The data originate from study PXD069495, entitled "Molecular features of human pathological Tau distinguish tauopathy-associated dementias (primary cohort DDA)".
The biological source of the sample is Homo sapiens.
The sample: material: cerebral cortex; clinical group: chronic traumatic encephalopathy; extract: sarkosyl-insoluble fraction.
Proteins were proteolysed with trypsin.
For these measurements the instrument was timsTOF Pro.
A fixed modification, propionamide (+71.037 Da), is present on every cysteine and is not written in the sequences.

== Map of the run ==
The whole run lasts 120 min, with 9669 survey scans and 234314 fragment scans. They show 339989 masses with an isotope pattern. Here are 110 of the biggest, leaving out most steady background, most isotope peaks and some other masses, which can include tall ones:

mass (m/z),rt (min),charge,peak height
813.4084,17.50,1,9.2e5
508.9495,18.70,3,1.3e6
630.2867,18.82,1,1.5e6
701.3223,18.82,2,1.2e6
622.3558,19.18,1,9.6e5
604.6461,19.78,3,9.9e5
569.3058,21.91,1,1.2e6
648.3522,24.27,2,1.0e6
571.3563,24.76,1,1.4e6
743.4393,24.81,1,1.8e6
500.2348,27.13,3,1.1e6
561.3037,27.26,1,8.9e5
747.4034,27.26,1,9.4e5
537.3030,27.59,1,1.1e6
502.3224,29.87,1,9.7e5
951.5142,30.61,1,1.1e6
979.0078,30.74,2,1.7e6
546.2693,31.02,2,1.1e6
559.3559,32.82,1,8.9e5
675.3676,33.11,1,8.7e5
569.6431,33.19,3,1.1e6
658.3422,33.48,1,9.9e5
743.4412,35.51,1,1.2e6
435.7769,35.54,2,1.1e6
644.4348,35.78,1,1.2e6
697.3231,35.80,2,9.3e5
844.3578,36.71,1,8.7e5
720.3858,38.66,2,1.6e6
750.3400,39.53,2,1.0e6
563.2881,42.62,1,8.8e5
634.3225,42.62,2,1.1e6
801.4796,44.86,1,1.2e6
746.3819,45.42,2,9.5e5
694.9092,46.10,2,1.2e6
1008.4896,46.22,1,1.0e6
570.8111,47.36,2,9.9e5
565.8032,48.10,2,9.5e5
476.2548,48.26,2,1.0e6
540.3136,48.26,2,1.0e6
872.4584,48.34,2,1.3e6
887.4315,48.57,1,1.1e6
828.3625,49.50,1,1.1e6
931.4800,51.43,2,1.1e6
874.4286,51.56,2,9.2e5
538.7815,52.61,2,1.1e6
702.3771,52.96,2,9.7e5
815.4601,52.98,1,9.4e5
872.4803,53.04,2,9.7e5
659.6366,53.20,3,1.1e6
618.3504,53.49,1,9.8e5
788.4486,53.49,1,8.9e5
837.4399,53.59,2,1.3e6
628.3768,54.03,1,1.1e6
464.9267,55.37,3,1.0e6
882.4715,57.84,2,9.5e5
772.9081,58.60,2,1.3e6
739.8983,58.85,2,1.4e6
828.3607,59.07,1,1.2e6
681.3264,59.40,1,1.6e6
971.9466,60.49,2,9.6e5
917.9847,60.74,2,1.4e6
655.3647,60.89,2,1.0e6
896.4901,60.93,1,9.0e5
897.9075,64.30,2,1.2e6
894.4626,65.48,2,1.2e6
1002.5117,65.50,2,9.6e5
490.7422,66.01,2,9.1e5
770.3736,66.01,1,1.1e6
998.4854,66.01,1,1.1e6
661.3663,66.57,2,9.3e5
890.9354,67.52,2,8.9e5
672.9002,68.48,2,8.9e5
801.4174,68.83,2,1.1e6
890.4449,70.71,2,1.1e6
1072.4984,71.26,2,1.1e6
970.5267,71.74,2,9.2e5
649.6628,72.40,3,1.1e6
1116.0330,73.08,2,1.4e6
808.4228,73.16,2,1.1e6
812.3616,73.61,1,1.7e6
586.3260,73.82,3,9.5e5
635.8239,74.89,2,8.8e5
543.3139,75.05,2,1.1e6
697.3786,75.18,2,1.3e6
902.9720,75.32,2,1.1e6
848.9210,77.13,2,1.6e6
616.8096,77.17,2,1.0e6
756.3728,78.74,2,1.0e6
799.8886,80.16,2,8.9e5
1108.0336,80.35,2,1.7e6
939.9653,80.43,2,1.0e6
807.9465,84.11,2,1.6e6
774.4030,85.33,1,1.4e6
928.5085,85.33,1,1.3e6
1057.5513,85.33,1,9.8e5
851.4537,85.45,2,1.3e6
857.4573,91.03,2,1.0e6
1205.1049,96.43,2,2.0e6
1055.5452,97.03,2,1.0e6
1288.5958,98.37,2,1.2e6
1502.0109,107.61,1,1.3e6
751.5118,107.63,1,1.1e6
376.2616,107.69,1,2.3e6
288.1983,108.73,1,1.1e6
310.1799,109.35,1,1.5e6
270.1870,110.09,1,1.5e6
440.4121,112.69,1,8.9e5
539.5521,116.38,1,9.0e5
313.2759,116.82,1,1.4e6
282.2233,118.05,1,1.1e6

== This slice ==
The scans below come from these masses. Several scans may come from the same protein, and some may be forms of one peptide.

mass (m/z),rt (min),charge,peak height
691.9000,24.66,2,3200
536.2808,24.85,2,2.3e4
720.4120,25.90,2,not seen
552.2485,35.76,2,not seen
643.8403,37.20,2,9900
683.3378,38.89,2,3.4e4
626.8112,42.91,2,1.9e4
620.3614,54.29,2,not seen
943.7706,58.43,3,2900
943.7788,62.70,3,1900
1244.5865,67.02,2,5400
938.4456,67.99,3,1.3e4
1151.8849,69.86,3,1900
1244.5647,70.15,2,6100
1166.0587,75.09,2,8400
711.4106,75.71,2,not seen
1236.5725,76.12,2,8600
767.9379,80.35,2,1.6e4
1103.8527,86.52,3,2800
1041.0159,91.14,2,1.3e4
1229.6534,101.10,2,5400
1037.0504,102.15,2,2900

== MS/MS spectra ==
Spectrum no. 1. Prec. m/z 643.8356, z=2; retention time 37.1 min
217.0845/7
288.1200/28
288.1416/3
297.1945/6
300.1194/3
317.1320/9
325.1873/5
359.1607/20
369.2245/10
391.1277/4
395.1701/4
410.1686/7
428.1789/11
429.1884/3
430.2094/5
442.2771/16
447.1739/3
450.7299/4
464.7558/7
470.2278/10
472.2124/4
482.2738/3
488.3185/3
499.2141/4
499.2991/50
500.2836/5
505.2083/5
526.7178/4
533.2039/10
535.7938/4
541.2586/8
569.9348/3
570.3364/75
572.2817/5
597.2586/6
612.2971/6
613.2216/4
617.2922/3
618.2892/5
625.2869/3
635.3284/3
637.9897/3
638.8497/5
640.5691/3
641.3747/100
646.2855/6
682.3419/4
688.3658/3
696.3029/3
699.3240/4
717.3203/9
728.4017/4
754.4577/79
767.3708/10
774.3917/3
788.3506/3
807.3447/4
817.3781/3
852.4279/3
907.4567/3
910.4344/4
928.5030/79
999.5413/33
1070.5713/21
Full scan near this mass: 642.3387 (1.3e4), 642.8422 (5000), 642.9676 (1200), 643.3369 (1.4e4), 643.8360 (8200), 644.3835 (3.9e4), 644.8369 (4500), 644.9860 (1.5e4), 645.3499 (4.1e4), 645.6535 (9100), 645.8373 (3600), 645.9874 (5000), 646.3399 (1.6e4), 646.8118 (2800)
Annotation:
217.08: b2
288.12: b3
325.19: int GPGI
359.16: b4
369.22: y8-NH3++
430.21: int AACL
442.28: y4
464.76: y9++
482.27: y5-NH3
499.30: y5
505.21: a5
533.20: b5
535.79: y11++
570.34: y6
618.29: a6
641.37: y7
646.29: b6
717.32: b7
754.46: y8
928.50: y9
999.54: y10
1070.57: y11
Best candidate: SEAACLAAGPGIR - 0.99

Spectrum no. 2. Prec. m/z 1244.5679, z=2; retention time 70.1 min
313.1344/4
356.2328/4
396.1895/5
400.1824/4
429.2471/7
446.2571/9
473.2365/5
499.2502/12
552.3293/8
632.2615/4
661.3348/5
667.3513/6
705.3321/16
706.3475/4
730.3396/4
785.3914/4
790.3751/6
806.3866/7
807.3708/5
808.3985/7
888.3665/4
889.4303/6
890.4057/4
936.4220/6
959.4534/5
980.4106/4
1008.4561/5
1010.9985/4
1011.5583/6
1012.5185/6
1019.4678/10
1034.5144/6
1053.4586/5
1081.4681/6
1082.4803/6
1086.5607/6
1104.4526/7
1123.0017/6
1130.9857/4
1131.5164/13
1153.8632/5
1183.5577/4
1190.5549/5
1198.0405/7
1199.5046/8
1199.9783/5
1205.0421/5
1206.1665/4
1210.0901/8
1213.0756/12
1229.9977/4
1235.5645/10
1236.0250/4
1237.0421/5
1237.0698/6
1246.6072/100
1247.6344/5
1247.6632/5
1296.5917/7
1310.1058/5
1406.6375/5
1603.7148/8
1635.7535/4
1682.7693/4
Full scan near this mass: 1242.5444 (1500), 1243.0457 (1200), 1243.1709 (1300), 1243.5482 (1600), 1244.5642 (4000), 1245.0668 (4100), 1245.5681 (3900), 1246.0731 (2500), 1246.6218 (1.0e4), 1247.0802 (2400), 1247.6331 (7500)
Annotation:
499.25: b6
705.33: y7
790.38: b9
806.39: y8
889.43: b10
1081.47: y21++
1082.48: y10
1130.99: y22++
1235.56: prec-H2O++
1296.59: y12
1406.64: b15
1682.77: b17
Best candidate: VGAVGDSGFVSSEDVFETGPAM(+15.99)ASR - 0.90

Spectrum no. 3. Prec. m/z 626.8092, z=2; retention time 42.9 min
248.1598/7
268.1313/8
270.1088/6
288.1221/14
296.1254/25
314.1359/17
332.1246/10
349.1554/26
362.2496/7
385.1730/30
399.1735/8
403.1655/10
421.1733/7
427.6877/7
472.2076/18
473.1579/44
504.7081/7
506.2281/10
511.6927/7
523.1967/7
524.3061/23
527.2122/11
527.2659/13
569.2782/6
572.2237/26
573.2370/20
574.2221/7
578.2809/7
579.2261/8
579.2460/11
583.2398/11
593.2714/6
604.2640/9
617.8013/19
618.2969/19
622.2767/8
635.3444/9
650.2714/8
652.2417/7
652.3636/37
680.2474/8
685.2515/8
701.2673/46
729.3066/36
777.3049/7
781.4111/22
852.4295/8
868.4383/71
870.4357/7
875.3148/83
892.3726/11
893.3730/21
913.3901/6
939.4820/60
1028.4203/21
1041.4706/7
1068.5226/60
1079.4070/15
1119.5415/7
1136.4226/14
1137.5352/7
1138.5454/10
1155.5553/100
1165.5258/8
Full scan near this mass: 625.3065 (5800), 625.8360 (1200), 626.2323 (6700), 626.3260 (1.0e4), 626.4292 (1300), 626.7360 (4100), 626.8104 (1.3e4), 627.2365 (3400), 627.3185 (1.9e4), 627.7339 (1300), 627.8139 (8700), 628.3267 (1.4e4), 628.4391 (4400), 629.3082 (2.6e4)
Annotation:
248.16: y2
270.11: int SEA-H2O
288.12: int SEA
296.13: b3-H2O
314.14: b3
385.17: b4
421.17: int EQY
472.21: b5
524.31: y4
569.28: y10-H2O++
578.28: y10++
583.24: b6-H2O
617.80: prec-H2O++
618.30: prec-NH3++
635.34: y5-NH3
652.36: y5
729.31: b7
781.41: y6
868.44: y7
892.37: b8
939.48: y8
1068.52: y9
1137.54: y10-H2O
1155.56: y10
Best candidate: PSEASEQYLTK - 0.99

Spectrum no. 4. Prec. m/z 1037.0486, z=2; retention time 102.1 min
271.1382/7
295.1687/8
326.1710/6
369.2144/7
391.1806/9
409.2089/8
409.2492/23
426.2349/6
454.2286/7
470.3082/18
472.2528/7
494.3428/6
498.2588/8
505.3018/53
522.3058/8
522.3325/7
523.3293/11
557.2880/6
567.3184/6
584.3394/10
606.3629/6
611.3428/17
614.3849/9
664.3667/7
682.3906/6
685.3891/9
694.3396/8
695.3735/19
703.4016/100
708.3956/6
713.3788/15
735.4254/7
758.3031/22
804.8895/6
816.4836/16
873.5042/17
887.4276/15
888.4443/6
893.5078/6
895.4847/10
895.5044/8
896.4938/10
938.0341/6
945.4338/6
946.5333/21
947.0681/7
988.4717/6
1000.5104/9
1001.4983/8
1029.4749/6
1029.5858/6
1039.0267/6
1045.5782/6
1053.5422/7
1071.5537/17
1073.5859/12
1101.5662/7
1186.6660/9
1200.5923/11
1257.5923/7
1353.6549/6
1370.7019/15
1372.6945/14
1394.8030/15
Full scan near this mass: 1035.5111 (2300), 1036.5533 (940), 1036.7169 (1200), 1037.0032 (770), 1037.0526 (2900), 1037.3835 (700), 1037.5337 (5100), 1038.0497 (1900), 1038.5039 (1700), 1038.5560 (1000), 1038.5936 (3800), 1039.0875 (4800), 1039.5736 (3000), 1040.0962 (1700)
Annotation:
271.14: b3
295.17: y2
369.21: int GLPT
454.23: b5-NH3
505.30: y4
567.32: b6-NH3
584.34: b6
685.39: y6-H2O
695.37: b7-H2O
703.40: y6
713.38: b7
816.48: y7
873.50: y8
887.43: b8
1000.51: b9
1053.54: b10-H2O
1071.55: b10
1073.59: y10
1186.67: y11
1200.59: b11
1353.65: b13-NH3
1370.70: b13
Best candidate: GNVLSLECIAEGLPTPIIY - 0.99

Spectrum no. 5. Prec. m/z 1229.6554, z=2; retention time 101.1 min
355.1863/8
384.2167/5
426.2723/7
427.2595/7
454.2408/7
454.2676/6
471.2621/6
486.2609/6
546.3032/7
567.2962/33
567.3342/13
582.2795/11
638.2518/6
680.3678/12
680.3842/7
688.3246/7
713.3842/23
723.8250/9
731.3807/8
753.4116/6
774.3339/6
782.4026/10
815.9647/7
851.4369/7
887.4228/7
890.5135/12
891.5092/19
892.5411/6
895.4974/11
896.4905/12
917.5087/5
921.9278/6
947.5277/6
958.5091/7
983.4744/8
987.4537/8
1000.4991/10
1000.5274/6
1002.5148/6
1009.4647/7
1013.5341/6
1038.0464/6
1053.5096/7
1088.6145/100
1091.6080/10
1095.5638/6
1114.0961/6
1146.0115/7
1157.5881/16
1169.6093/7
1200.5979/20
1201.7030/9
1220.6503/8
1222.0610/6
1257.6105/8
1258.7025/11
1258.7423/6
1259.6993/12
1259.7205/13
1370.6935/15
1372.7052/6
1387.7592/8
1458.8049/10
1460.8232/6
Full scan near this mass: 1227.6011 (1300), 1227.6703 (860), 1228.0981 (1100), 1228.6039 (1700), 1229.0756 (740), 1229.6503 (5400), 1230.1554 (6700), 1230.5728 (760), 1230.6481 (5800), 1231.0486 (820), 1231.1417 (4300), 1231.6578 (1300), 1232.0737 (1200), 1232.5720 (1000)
Relative to scan 4, the neutral mass is about 385.21 Da heavier. Recurring here: that scan's b7, b8, b9, b11 and b13. Shifted by that mass: that scan's y2 to 680.38 (y5 here), y4 to 890.51 (y7 here), y6 to 1088.61 (y9 here), y7 to 1201.70 (y10 here), y8 to 1258.70 (y11 here).
Annotation:
384.22: b4
471.26: b5
567.30: y4
680.38: y5
713.38: b7
887.42: b8
890.51: y7
983.47: b9-NH3
1000.50: b9
1038.05: y18++
1088.61: y9
1200.60: b11
1201.70: y10
1220.65: prec-H2O++
1257.61: b12
1258.70: y11
1259.70: y11 isotope
1370.69: b13
1387.76: y12
1458.80: y13
Best candidate: GNVLSLECIAEGLPTPIIYWAK - 0.99

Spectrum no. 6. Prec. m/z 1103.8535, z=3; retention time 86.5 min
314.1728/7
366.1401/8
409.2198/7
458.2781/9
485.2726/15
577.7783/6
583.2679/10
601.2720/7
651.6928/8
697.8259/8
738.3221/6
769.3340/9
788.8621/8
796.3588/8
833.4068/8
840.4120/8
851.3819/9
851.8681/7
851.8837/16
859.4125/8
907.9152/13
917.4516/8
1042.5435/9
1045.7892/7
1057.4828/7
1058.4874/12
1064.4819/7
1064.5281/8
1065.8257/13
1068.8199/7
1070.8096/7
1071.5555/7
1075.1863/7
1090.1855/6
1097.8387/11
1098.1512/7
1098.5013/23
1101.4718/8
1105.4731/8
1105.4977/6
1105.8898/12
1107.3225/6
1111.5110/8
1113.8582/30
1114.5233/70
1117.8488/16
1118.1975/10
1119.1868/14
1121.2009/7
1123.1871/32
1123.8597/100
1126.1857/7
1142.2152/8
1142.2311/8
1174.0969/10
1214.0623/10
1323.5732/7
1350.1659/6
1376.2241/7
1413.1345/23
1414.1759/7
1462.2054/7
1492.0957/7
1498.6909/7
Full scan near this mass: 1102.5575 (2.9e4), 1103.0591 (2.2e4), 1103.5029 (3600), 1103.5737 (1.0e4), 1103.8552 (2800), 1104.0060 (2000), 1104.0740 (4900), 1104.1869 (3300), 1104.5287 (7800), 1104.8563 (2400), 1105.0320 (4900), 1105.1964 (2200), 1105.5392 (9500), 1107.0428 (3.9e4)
Annotation:
409.22: y3
485.27: b5
583.27: y4
851.38: y13++
851.88: y13++ isotope
859.41: y6
907.92: y14++
1058.49: y17++
1097.84: prec-H2O+++
1413.13: y23++
Best candidate: VSQGLNGDLYFSN(+0.98)VLPEDTREDYICYAR - 0.60; or VSQGLN(+0.98)GDLYFSNVLPEDTREDYICYAR - 0.25

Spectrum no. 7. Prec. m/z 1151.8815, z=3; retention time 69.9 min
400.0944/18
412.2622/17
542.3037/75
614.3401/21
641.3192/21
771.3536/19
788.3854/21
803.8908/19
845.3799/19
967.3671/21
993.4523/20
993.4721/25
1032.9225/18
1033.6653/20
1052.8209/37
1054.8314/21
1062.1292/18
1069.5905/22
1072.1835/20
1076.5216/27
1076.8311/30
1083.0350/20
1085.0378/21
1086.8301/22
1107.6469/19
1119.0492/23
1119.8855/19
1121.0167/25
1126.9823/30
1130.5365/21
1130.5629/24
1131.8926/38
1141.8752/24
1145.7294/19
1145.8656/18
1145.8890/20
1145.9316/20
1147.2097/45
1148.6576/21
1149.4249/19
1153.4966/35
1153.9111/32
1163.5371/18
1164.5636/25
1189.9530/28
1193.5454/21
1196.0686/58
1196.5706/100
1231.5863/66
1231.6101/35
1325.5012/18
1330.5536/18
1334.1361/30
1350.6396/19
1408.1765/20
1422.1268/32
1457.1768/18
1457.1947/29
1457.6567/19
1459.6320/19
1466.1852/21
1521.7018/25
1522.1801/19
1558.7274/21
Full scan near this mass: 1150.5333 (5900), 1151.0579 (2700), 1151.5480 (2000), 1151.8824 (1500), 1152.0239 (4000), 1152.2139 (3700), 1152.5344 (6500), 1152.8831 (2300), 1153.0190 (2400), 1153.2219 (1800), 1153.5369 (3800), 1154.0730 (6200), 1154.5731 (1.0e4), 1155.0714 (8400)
Annotation:
412.26: b4
542.30: y5
641.32: b6
845.38: b8
1083.04: y21++
1130.54: prec-CH4SO+++
1145.87: prec-H2O+++
1196.07: y23++
1196.57: y23++ isotope
1231.59: y24++
1457.66: b14
1521.70: y29++
Best candidate: VQALNDM(+15.99)GFAPEPAVVM(+31.99)GHSGEDLPMVAPGNVR - 0.25; or VQALNDM(+15.99)GFAPEPAVVMGHSGEDLPM(+31.99)VAPGNVR - 0.15

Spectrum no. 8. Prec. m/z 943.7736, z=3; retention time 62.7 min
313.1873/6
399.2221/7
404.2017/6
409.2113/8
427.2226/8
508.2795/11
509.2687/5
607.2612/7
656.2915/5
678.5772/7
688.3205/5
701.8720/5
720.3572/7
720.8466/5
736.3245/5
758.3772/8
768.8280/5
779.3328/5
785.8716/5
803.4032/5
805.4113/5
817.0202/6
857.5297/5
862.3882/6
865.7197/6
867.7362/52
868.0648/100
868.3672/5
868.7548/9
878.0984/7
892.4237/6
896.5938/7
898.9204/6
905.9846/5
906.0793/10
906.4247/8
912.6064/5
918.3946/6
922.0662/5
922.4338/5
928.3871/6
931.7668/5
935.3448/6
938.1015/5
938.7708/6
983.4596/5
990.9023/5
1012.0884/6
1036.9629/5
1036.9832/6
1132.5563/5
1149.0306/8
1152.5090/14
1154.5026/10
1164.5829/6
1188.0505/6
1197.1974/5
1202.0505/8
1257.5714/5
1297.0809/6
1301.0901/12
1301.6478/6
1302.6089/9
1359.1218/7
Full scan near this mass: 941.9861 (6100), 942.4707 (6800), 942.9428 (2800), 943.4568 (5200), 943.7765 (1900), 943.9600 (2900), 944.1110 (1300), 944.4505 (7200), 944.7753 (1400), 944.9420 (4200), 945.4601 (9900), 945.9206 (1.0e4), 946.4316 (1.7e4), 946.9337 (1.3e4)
Annotation:
399.22: a4
409.21: b4-H2O
427.22: b4
508.28: b5-H2O
656.29: y12++
720.36: y13++
736.32: y7
758.38: b7
867.74: y23+++
868.06: y23+++ isotope
898.92: y16++
906.08: y24+++
906.42: b16-H2O++
922.43: prec-CH4SO+++
938.10: prec-NH3+++
1132.56: b10
1152.51: y20++
1202.05: y21++
1301.09: y23++
Best candidate: IDPTVTMM(+15.99)QVEEKPDVTYSDVGGCK - 0.70; or IDPTVTM(+15.99)MQVEEKPDVTYSDVGGCK - 0.20

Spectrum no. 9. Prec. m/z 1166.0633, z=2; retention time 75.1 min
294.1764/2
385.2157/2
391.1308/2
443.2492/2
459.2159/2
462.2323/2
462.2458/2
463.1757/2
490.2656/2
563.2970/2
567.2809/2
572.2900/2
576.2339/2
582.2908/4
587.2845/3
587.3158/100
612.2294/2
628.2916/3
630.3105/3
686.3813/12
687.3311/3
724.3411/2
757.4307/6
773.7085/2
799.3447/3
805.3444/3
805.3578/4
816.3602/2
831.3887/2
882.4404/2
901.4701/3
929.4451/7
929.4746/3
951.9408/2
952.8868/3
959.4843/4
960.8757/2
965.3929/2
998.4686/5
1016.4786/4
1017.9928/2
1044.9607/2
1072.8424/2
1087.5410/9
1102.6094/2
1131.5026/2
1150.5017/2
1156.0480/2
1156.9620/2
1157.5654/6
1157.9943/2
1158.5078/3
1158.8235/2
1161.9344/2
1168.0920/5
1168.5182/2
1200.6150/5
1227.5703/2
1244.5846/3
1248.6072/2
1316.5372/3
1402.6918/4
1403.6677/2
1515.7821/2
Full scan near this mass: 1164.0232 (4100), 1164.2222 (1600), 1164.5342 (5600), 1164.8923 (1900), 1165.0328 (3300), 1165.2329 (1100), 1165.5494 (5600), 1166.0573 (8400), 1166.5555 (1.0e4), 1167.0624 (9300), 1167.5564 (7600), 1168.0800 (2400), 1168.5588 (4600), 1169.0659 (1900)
Annotation:
385.22: y3-H2O
443.25: b4
490.27: y4
572.29: b5
587.32: y5
686.38: y6
687.33: b6
757.43: y7
816.36: b7
929.45: b8
959.48: y9
998.47: b9-H2O
1016.48: b9
1087.54: y10
1131.50: b10
1157.57: prec-NH3++
1200.62: y11
1244.58: b11
1402.69: y13
1515.78: y14
Best candidate: LLDTEDELSDIQSDAVPSEVR - 0.99

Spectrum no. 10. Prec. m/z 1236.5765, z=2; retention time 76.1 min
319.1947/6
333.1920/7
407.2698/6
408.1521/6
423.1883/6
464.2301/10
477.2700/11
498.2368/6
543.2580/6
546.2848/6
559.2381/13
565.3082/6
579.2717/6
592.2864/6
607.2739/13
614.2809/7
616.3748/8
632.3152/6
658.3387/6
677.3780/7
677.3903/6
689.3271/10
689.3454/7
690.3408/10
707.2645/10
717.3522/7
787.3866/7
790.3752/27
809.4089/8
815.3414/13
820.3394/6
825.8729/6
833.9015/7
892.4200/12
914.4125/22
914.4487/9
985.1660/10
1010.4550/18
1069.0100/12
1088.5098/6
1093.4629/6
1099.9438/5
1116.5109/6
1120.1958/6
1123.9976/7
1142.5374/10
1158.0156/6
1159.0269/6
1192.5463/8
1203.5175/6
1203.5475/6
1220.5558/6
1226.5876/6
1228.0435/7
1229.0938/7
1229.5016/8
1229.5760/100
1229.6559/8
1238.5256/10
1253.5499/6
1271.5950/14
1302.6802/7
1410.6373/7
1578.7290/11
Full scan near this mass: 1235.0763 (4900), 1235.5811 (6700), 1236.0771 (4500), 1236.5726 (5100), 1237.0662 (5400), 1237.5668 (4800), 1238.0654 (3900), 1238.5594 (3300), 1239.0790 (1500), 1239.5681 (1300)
Annotation:
333.19: y3
464.23: y4
632.32: y6
689.35: y7
790.38: b9
1192.55: b13
1228.04: prec-NH3++
Best candidate: VGAVGDSGFVSSEDVFETGPAMASR - 0.90

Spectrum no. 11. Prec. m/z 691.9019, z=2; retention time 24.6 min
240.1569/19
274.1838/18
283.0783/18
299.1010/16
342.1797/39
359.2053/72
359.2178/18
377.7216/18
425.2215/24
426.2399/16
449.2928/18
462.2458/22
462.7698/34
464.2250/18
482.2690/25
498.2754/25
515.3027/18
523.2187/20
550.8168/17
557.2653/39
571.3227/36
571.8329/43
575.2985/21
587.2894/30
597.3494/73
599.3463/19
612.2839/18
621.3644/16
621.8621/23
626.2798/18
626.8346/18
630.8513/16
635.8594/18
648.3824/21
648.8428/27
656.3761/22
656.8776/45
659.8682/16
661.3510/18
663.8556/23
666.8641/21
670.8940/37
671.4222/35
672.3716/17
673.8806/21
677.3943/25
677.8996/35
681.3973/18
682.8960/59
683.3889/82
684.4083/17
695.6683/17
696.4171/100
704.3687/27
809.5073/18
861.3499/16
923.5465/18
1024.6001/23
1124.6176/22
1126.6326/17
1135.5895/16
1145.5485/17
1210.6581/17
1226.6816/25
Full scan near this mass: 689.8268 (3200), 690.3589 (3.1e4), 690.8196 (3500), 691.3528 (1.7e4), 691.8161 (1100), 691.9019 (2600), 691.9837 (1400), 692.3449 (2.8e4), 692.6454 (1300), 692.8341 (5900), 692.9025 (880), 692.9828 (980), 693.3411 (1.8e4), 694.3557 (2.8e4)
Annotation:
342.18: y3-NH3
359.21: y3
498.28: y4-NH3
515.30: y4
557.27: b6
571.32: y10++
597.35: y5-NH3
656.38: y12++
696.42: y6-NH3
923.55: y8-NH3
1124.62: y10-NH3
Best candidate: AAVSNNIVVRPSR - 0.90

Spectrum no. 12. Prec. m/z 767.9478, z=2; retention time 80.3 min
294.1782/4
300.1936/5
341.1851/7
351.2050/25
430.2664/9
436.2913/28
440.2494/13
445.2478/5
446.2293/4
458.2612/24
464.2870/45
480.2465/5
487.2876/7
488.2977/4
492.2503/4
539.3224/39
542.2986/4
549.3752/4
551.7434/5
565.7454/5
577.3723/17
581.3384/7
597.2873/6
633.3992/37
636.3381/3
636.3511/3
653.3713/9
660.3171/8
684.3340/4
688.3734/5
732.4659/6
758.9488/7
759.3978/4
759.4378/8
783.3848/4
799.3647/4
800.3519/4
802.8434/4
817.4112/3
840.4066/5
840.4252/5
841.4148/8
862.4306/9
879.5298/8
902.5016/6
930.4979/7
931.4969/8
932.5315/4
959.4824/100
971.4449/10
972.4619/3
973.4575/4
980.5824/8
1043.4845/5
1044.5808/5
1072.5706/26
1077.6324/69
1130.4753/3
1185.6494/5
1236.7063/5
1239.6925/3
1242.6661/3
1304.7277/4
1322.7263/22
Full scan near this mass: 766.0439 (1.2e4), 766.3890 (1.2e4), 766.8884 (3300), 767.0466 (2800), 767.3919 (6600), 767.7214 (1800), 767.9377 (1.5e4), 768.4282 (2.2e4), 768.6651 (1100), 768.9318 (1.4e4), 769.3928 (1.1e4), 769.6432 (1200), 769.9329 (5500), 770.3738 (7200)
Annotation:
300.19: b3
430.27: a5
440.25: b5-H2O
445.25: int PTFV
458.26: b5
539.32: y9++
542.30: int PTFVP
581.34: y10-NH3++
633.40: y5
732.47: y6
758.95: prec-H2O++
759.44: prec-NH3++
879.53: y7
902.50: b9
980.58: y8
1077.63: y9
1304.73: y12-H2O
1322.73: y12
Best candidate: IVSGTPTFVPYLIK - 0.99

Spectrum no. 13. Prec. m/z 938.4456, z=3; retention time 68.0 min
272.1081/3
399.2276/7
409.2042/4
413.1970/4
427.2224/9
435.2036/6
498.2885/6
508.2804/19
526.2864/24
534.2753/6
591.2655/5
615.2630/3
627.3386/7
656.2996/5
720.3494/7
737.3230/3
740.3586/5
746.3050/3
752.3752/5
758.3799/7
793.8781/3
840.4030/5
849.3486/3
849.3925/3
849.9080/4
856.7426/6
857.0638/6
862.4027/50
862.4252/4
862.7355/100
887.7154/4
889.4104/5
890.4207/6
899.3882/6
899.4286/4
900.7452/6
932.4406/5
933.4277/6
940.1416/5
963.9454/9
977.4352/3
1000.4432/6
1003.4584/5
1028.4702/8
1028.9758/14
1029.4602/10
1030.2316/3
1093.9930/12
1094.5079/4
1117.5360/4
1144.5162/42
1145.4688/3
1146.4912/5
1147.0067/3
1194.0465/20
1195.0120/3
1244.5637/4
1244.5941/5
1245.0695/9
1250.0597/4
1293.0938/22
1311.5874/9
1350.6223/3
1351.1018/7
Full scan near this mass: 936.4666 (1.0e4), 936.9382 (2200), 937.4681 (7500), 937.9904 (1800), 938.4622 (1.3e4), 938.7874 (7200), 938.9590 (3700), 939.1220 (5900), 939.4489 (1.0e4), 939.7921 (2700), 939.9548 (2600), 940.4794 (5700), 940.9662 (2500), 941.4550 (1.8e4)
Annotation:
399.23: a4
409.20: b4-H2O
427.22: b4
435.20: y4
508.28: b5-H2O
526.29: b5
534.28: y5
627.34: b6
656.30: y12++
720.35: y13++
740.36: b7-H2O
758.38: b7
849.39: y15++
862.40: y23+++
862.74: y23+++ isotope
889.41: b8
890.42: y16-NH3++
899.39: y8
900.75: y24+++
932.44: prec-H2O+++
1000.44: y9
1028.47: y18++
1028.98: y18++ isotope
1093.99: y19++
1144.52: y20++
1194.05: y21++
1244.56: y22++
1245.07: y22++ isotope
1293.09: y23++
1311.59: y12
1350.62: y24++
Best candidate: IDPTVTMMQVEEKPDVTYSDVGGCK - 0.99

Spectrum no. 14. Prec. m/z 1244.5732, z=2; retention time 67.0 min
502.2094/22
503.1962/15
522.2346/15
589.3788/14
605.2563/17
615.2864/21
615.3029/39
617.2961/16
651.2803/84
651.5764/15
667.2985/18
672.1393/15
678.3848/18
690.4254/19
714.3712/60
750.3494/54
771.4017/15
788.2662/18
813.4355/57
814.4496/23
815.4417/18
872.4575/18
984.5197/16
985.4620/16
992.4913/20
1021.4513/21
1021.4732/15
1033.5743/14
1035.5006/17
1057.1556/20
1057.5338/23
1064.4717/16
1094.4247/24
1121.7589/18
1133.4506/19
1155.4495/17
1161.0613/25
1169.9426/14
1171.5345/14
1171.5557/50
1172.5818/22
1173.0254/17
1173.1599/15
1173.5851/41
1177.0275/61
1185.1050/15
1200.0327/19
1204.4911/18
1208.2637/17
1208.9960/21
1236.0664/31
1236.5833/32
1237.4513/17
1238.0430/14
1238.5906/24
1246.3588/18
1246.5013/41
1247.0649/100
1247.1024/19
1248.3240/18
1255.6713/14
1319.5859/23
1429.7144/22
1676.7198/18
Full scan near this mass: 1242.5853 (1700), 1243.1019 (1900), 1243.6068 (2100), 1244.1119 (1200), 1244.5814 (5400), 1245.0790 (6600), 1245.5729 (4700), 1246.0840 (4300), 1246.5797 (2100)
Annotation:
502.21: b4
522.23: y4
615.30: b5
651.28: y5
714.37: b6
750.35: y6
813.44: b7
985.46: y19-NH3++
1021.45: y9
1236.07: prec-NH3++
Best candidate: CPVMLVVGDNAPAEDGVVECNSK - 0.90

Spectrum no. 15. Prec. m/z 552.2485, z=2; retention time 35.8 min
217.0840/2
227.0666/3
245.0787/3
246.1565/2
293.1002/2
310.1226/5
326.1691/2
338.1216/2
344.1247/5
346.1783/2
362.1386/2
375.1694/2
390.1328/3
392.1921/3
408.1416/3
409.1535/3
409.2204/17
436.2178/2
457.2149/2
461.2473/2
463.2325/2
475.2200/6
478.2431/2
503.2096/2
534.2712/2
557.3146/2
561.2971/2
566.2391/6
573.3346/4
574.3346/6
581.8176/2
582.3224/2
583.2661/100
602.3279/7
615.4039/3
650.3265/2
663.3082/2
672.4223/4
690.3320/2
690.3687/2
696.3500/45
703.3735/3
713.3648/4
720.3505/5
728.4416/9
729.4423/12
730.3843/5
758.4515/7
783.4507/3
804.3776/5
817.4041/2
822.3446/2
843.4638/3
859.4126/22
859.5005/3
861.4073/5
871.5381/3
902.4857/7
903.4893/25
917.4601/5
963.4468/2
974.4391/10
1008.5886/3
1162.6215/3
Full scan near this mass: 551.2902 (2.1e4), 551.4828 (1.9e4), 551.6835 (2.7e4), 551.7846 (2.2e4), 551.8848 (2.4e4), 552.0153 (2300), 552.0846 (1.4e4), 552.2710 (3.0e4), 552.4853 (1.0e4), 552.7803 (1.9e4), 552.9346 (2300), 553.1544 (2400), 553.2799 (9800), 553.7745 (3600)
Annotation:
217.08: a2
227.07: b2-H2O
245.08: b2
246.16: y2
390.13: b3-H2O
392.19: y3-NH3
408.14: b3
409.15: int CYA
409.22: y3
503.21: b4-H2O
566.24: y4-NH3
583.27: y4
696.35: y5
859.41: y6
974.44: y7
Best candidate: EDYICYAR - 0.99
Likely interfering peptide: GVAM(+15.99)NPVEHPFGGGNHQHIGKPSTIR (5+, m/z 551.48): b4 375.17, y5 573.33, y7 758.45, y8 871.54

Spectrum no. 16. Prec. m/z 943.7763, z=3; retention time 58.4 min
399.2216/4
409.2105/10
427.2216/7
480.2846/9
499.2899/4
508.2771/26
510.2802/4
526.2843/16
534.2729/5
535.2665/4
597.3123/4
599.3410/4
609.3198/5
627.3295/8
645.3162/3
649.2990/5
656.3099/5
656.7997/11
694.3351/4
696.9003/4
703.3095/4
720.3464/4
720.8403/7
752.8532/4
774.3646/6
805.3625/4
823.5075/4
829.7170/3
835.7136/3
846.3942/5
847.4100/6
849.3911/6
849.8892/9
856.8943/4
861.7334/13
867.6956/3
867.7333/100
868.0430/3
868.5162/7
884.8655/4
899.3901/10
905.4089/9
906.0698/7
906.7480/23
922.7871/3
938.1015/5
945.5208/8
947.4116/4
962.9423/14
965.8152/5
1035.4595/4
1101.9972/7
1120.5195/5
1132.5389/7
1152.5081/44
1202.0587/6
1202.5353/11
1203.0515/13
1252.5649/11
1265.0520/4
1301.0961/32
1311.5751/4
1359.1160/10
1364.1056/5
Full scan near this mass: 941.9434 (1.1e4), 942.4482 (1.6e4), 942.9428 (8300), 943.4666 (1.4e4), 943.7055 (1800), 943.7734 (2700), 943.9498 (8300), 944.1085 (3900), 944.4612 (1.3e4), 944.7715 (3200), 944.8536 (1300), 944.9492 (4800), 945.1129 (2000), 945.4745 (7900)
Relative to scan 13, this peptide measures about 15.99 Da heavier. The peaks in common include that scan's b5, b6, y5, y8, y12, y12++, y13++ and y15++. Shifted by that mass, divided by the ion's charge: scan 13's b8 to 905.41, y19++ to 1102.00, y20++ to 1152.51, y21++ to 1202.06, y22++ to 1252.56.
Annotation:
399.22: a4
409.21: b4-H2O
427.22: b4
508.28: b5-H2O
526.28: b5
534.27: y5
599.34: a6
609.32: b6-H2O
627.33: b6
649.30: y6
656.31: y12++
720.35: y13++
849.39: y15++
849.89: y15++ isotope
856.89: b15-H2O++
867.73: y23+++
899.39: y8
905.41: b8
938.10: prec-NH3+++
962.94: y17++
1102.00: y19++
1120.52: y20-CH4SO++
1132.54: b10
1152.51: y20++
1202.06: y21++
1252.56: y22++
1301.10: y23++
1311.58: y12
Best candidate: IDPTVTMM(+15.99)QVEEKPDVTYSDVGGCK - 0.60; or IDPTVTM(+15.99)MQVEEKPDVTYSDVGGCK - 0.40

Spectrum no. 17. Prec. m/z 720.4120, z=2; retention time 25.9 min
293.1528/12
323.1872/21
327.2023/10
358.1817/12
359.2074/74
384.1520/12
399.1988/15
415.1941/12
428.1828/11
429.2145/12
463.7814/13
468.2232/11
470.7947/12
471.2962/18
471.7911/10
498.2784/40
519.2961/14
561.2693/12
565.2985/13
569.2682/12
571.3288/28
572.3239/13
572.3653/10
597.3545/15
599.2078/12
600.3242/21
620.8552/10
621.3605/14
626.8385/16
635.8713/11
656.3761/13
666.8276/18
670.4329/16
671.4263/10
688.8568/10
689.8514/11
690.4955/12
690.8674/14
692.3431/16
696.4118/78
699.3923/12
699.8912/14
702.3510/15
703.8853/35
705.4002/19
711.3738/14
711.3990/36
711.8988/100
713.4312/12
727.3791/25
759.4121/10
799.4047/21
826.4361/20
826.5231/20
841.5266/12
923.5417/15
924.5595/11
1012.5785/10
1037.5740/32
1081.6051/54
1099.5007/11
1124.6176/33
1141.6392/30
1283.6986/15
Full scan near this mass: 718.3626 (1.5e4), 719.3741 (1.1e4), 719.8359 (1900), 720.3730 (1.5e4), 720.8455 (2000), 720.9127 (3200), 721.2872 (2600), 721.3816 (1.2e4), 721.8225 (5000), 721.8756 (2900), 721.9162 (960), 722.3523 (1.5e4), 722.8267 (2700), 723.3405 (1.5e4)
Relative to scan 11, this peptide measures about 57.02 Da heavier. Recurring here: that scan's y3, y10++ and y12++.
Annotation:
327.20: int NIV
359.21: y3
415.19: int VSNN
470.79: y8++
498.28: y4-NH3
519.30: y9-NH3++
571.33: y10++
597.35: y5-NH3
620.86: y11++
621.36: y11++ isotope
656.38: y12++
696.41: y6-NH3
711.40: prec-H2O++
711.90: prec-NH3++
713.43: y6
727.38: b8
826.44: b9
826.52: y7
923.54: y8-NH3
1037.57: y9-NH3
1081.61: b11
1124.62: y10-NH3
1141.64: y10
Best candidate: GAAVSNNIVVRPSR - 0.99

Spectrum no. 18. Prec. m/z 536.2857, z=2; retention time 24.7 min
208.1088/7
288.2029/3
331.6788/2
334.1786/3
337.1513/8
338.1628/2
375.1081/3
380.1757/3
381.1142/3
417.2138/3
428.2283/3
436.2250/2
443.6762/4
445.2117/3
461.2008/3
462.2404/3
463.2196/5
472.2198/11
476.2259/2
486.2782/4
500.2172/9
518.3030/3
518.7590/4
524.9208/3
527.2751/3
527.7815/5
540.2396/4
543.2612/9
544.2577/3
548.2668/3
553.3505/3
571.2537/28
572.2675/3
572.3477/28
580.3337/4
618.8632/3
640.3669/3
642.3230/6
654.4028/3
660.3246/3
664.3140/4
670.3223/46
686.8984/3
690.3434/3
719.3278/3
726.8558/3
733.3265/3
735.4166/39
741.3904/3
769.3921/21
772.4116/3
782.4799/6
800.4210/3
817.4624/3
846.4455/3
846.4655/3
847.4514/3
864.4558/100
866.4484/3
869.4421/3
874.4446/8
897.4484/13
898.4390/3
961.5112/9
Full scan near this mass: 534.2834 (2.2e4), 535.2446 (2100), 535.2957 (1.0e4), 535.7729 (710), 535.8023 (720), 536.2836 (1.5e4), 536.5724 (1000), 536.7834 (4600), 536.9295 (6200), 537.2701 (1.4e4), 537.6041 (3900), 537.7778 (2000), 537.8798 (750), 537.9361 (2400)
Annotation: no assignments
Best candidate: unassigned

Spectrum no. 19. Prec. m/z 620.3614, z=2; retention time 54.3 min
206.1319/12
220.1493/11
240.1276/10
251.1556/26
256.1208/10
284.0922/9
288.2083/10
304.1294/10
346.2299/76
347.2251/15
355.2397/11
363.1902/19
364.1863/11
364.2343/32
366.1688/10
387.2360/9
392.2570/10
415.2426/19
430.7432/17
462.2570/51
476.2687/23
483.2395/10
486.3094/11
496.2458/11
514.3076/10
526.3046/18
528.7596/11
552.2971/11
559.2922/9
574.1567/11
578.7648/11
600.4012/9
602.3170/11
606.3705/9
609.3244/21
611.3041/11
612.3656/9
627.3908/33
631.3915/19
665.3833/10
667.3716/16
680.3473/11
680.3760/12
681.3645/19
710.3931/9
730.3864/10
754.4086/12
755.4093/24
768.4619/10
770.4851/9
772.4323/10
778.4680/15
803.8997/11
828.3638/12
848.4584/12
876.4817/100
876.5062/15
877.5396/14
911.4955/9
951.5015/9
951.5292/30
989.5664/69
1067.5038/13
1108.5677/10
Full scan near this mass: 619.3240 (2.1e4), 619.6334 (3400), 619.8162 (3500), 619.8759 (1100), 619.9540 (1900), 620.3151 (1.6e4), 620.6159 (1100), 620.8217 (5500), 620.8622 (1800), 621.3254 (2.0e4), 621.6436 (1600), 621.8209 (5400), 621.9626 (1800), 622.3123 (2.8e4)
Annotation:
363.19: y3
364.23: b3
462.26: y4
609.32: y5
631.39: b6
778.47: b7
876.48: y8
877.54: b8
989.57: y9
Best candidate: HLIPVAFVSEK - 0.99

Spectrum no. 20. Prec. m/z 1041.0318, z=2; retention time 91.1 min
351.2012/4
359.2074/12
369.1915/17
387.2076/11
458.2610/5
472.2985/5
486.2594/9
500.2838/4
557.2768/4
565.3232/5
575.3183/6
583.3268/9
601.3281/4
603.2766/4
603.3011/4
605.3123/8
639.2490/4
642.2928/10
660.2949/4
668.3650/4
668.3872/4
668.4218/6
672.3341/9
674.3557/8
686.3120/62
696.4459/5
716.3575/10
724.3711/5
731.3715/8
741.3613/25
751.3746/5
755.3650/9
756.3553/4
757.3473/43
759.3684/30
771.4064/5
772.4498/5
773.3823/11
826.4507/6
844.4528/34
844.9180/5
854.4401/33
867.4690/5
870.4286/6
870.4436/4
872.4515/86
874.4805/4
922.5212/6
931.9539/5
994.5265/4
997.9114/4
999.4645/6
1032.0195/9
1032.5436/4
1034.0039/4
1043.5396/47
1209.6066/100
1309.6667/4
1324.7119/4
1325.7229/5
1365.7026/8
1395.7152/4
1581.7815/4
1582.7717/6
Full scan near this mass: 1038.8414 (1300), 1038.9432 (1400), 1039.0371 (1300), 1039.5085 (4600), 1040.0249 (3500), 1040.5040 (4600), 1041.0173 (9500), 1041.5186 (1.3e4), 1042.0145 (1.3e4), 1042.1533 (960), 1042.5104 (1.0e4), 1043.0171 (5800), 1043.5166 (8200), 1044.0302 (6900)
Annotation:
359.21: y3
369.19: b3-H2O
387.21: b3
500.28: b4
583.33: b5-H2O
601.33: b5
605.31: y11++
674.36: y13-H2O++
686.31: y6
716.36: b6
755.37: b7-H2O
756.36: b7-NH3
757.35: y7
773.38: b7
844.45: a8
854.44: b8-H2O
870.43: y8
872.45: b8
931.95: y17-H2O++
999.46: y9
1032.02: prec-H2O++
1209.61: y11
1324.71: b12
1325.72: b12 isotope
1365.70: y13
1581.78: y15
1582.77: y15 isotope
Best candidate: ISWLTN(+0.98)GVPIEIAPDDPSR - 0.99

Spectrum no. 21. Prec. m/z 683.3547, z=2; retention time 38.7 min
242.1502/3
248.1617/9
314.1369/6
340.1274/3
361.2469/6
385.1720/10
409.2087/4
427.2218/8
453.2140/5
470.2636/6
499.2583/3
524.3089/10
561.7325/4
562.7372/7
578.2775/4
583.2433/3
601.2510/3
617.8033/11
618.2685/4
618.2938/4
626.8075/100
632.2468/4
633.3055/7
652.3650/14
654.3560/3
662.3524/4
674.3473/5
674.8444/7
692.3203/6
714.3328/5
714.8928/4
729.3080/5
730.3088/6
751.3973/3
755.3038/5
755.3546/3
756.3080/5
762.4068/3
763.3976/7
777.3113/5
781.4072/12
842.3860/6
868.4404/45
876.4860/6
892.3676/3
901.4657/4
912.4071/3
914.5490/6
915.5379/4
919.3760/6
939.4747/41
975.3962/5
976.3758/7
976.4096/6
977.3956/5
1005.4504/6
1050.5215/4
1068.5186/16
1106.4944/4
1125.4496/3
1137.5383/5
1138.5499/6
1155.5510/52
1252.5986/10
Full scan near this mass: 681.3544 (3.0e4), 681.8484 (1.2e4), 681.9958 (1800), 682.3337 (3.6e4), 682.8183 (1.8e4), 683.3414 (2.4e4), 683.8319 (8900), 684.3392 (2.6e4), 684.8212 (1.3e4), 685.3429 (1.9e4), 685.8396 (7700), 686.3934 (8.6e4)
Relative to scan 3, this peptide measures about 113.09 Da heavier. Shared peaks include that scan's y4, y5, y6, y7, y8, y9, y10 and y10++. Moved by the same mass: scan 3's b3 to 427.22 (b4 here), b7 to 842.39 (b8 here), b8 to 1005.45 (b9 here).
Annotation:
248.16: y2
314.14: int PSE
361.25: y3
385.17: int PSEA
409.21: b4-H2O
427.22: b4
524.31: y4
578.28: y10++
617.80: y11-H2O++
618.29: y11-NH3++
626.81: y11++
652.37: y5
674.35: prec-H2O++
674.84: prec-NH3++
714.33: b7
763.40: y6-H2O
781.41: y6
842.39: b8
868.44: y7
939.47: y8
1005.45: b9
1050.52: y9-H2O
1068.52: y9
1137.54: y10-H2O
1138.55: y10-H2O isotope
1155.55: y10
1252.60: y11
Best candidate: LPSEASEQYLTK - 0.99

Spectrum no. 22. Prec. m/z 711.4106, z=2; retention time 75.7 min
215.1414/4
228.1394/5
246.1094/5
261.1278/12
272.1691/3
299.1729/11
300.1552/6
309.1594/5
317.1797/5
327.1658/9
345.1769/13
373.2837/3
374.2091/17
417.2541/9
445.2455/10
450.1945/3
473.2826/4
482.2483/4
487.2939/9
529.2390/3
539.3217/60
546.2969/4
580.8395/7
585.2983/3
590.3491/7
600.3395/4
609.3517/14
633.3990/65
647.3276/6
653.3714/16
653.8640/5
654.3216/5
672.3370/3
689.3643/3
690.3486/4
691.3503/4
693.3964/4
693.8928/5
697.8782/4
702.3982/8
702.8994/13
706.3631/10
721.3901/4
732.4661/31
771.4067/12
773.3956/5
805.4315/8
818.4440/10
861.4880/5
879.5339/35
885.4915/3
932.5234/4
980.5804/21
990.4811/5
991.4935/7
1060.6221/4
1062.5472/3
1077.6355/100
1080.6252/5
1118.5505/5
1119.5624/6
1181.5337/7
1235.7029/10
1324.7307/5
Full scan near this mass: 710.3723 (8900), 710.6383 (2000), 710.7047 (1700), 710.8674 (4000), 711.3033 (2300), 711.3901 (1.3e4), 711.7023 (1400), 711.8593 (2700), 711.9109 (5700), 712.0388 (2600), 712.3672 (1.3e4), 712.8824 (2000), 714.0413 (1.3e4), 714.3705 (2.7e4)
Relative to scan 12, the neutral mass is about 113.07 Da lighter. Shared peaks include scan 12's y5, y6, y7, y8, y9 and y9++.
Annotation:
246.11: int SGT
300.16: int TPT
317.18: a4
327.17: b4-H2O
345.18: b4
373.28: y3
374.21: int PYL
445.25: int PTFV
487.29: int PYLI
539.32: y9++
580.84: y10-H2O++
609.35: y11-H2O++
633.40: y5
672.34: b7-H2O
690.35: b7
702.40: prec-H2O++
702.90: prec-NH3++
732.47: y6
771.41: b8-H2O
879.53: y7
980.58: y8
1077.64: y9
1235.70: y11
Best candidate: VSGTPTFVPYLIK - 0.99

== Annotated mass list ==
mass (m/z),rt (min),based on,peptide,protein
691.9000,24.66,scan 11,AAVSNNIVVRPSR,NRCAM
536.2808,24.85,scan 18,not assigned,-
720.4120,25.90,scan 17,GAAVSNNIVVRPSR,NRCAM
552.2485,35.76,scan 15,EDYICYAR,NRCAM
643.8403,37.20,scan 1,SEAACLAAGPGIR,ATRN
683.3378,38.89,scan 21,LPSEASEQYLTK,NRCAM
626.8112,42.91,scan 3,PSEASEQYLTK,NRCAM
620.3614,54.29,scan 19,HLIPVAFVSEK,AJAP1
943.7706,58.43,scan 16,IDPTVTMM(+15.99)QVEEKPDVTYSDVGGCK (site uncertain),PSMC2
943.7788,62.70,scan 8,IDPTVTMM(+15.99)QVEEKPDVTYSDVGGCK (site uncertain),PSMC2
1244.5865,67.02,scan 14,CPVMLVVGDNAPAEDGVVECNSK,NDRG4
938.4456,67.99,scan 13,IDPTVTMMQVEEKPDVTYSDVGGCK,PSMC2
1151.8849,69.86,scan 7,VQALNDM(+15.99)GFAPEPAVVM(+31.99)GHSGEDLPMVAPGNVR (only a guess),"NRCAM, if the peptide is right"
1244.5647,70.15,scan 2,VGAVGDSGFVSSEDVFETGPAM(+15.99)ASR,NRCAM
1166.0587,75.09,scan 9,LLDTEDELSDIQSDAVPSEVR,PDE1C
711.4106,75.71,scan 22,VSGTPTFVPYLIK,NRCAM
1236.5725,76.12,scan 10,VGAVGDSGFVSSEDVFETGPAMASR,NRCAM
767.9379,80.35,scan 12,IVSGTPTFVPYLIK,NRCAM
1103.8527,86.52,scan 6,VSQGLNGDLYFSN(+0.98)VLPEDTREDYICYAR (site uncertain),NRCAM
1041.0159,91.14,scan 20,ISWLTN(+0.98)GVPIEIAPDDPSR,NRCAM
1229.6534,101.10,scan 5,GNVLSLECIAEGLPTPIIYWAK,NRCAM
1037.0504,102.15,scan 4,GNVLSLECIAEGLPTPIIY,NRCAM

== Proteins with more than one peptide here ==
- Scans 2, 3, 4, 5, 6, 10, 11, 12, 15, 17, 20, 21 and 22: 12 peptides of Neuronal cell adhesion molecule (NRCAM, Q92823). These scans cover residues 130-143, 194-221, 285-306, 392-410, 731-742, 807-820 and 1136-1160 of its 1304 residues. Scan 7 may belong here too.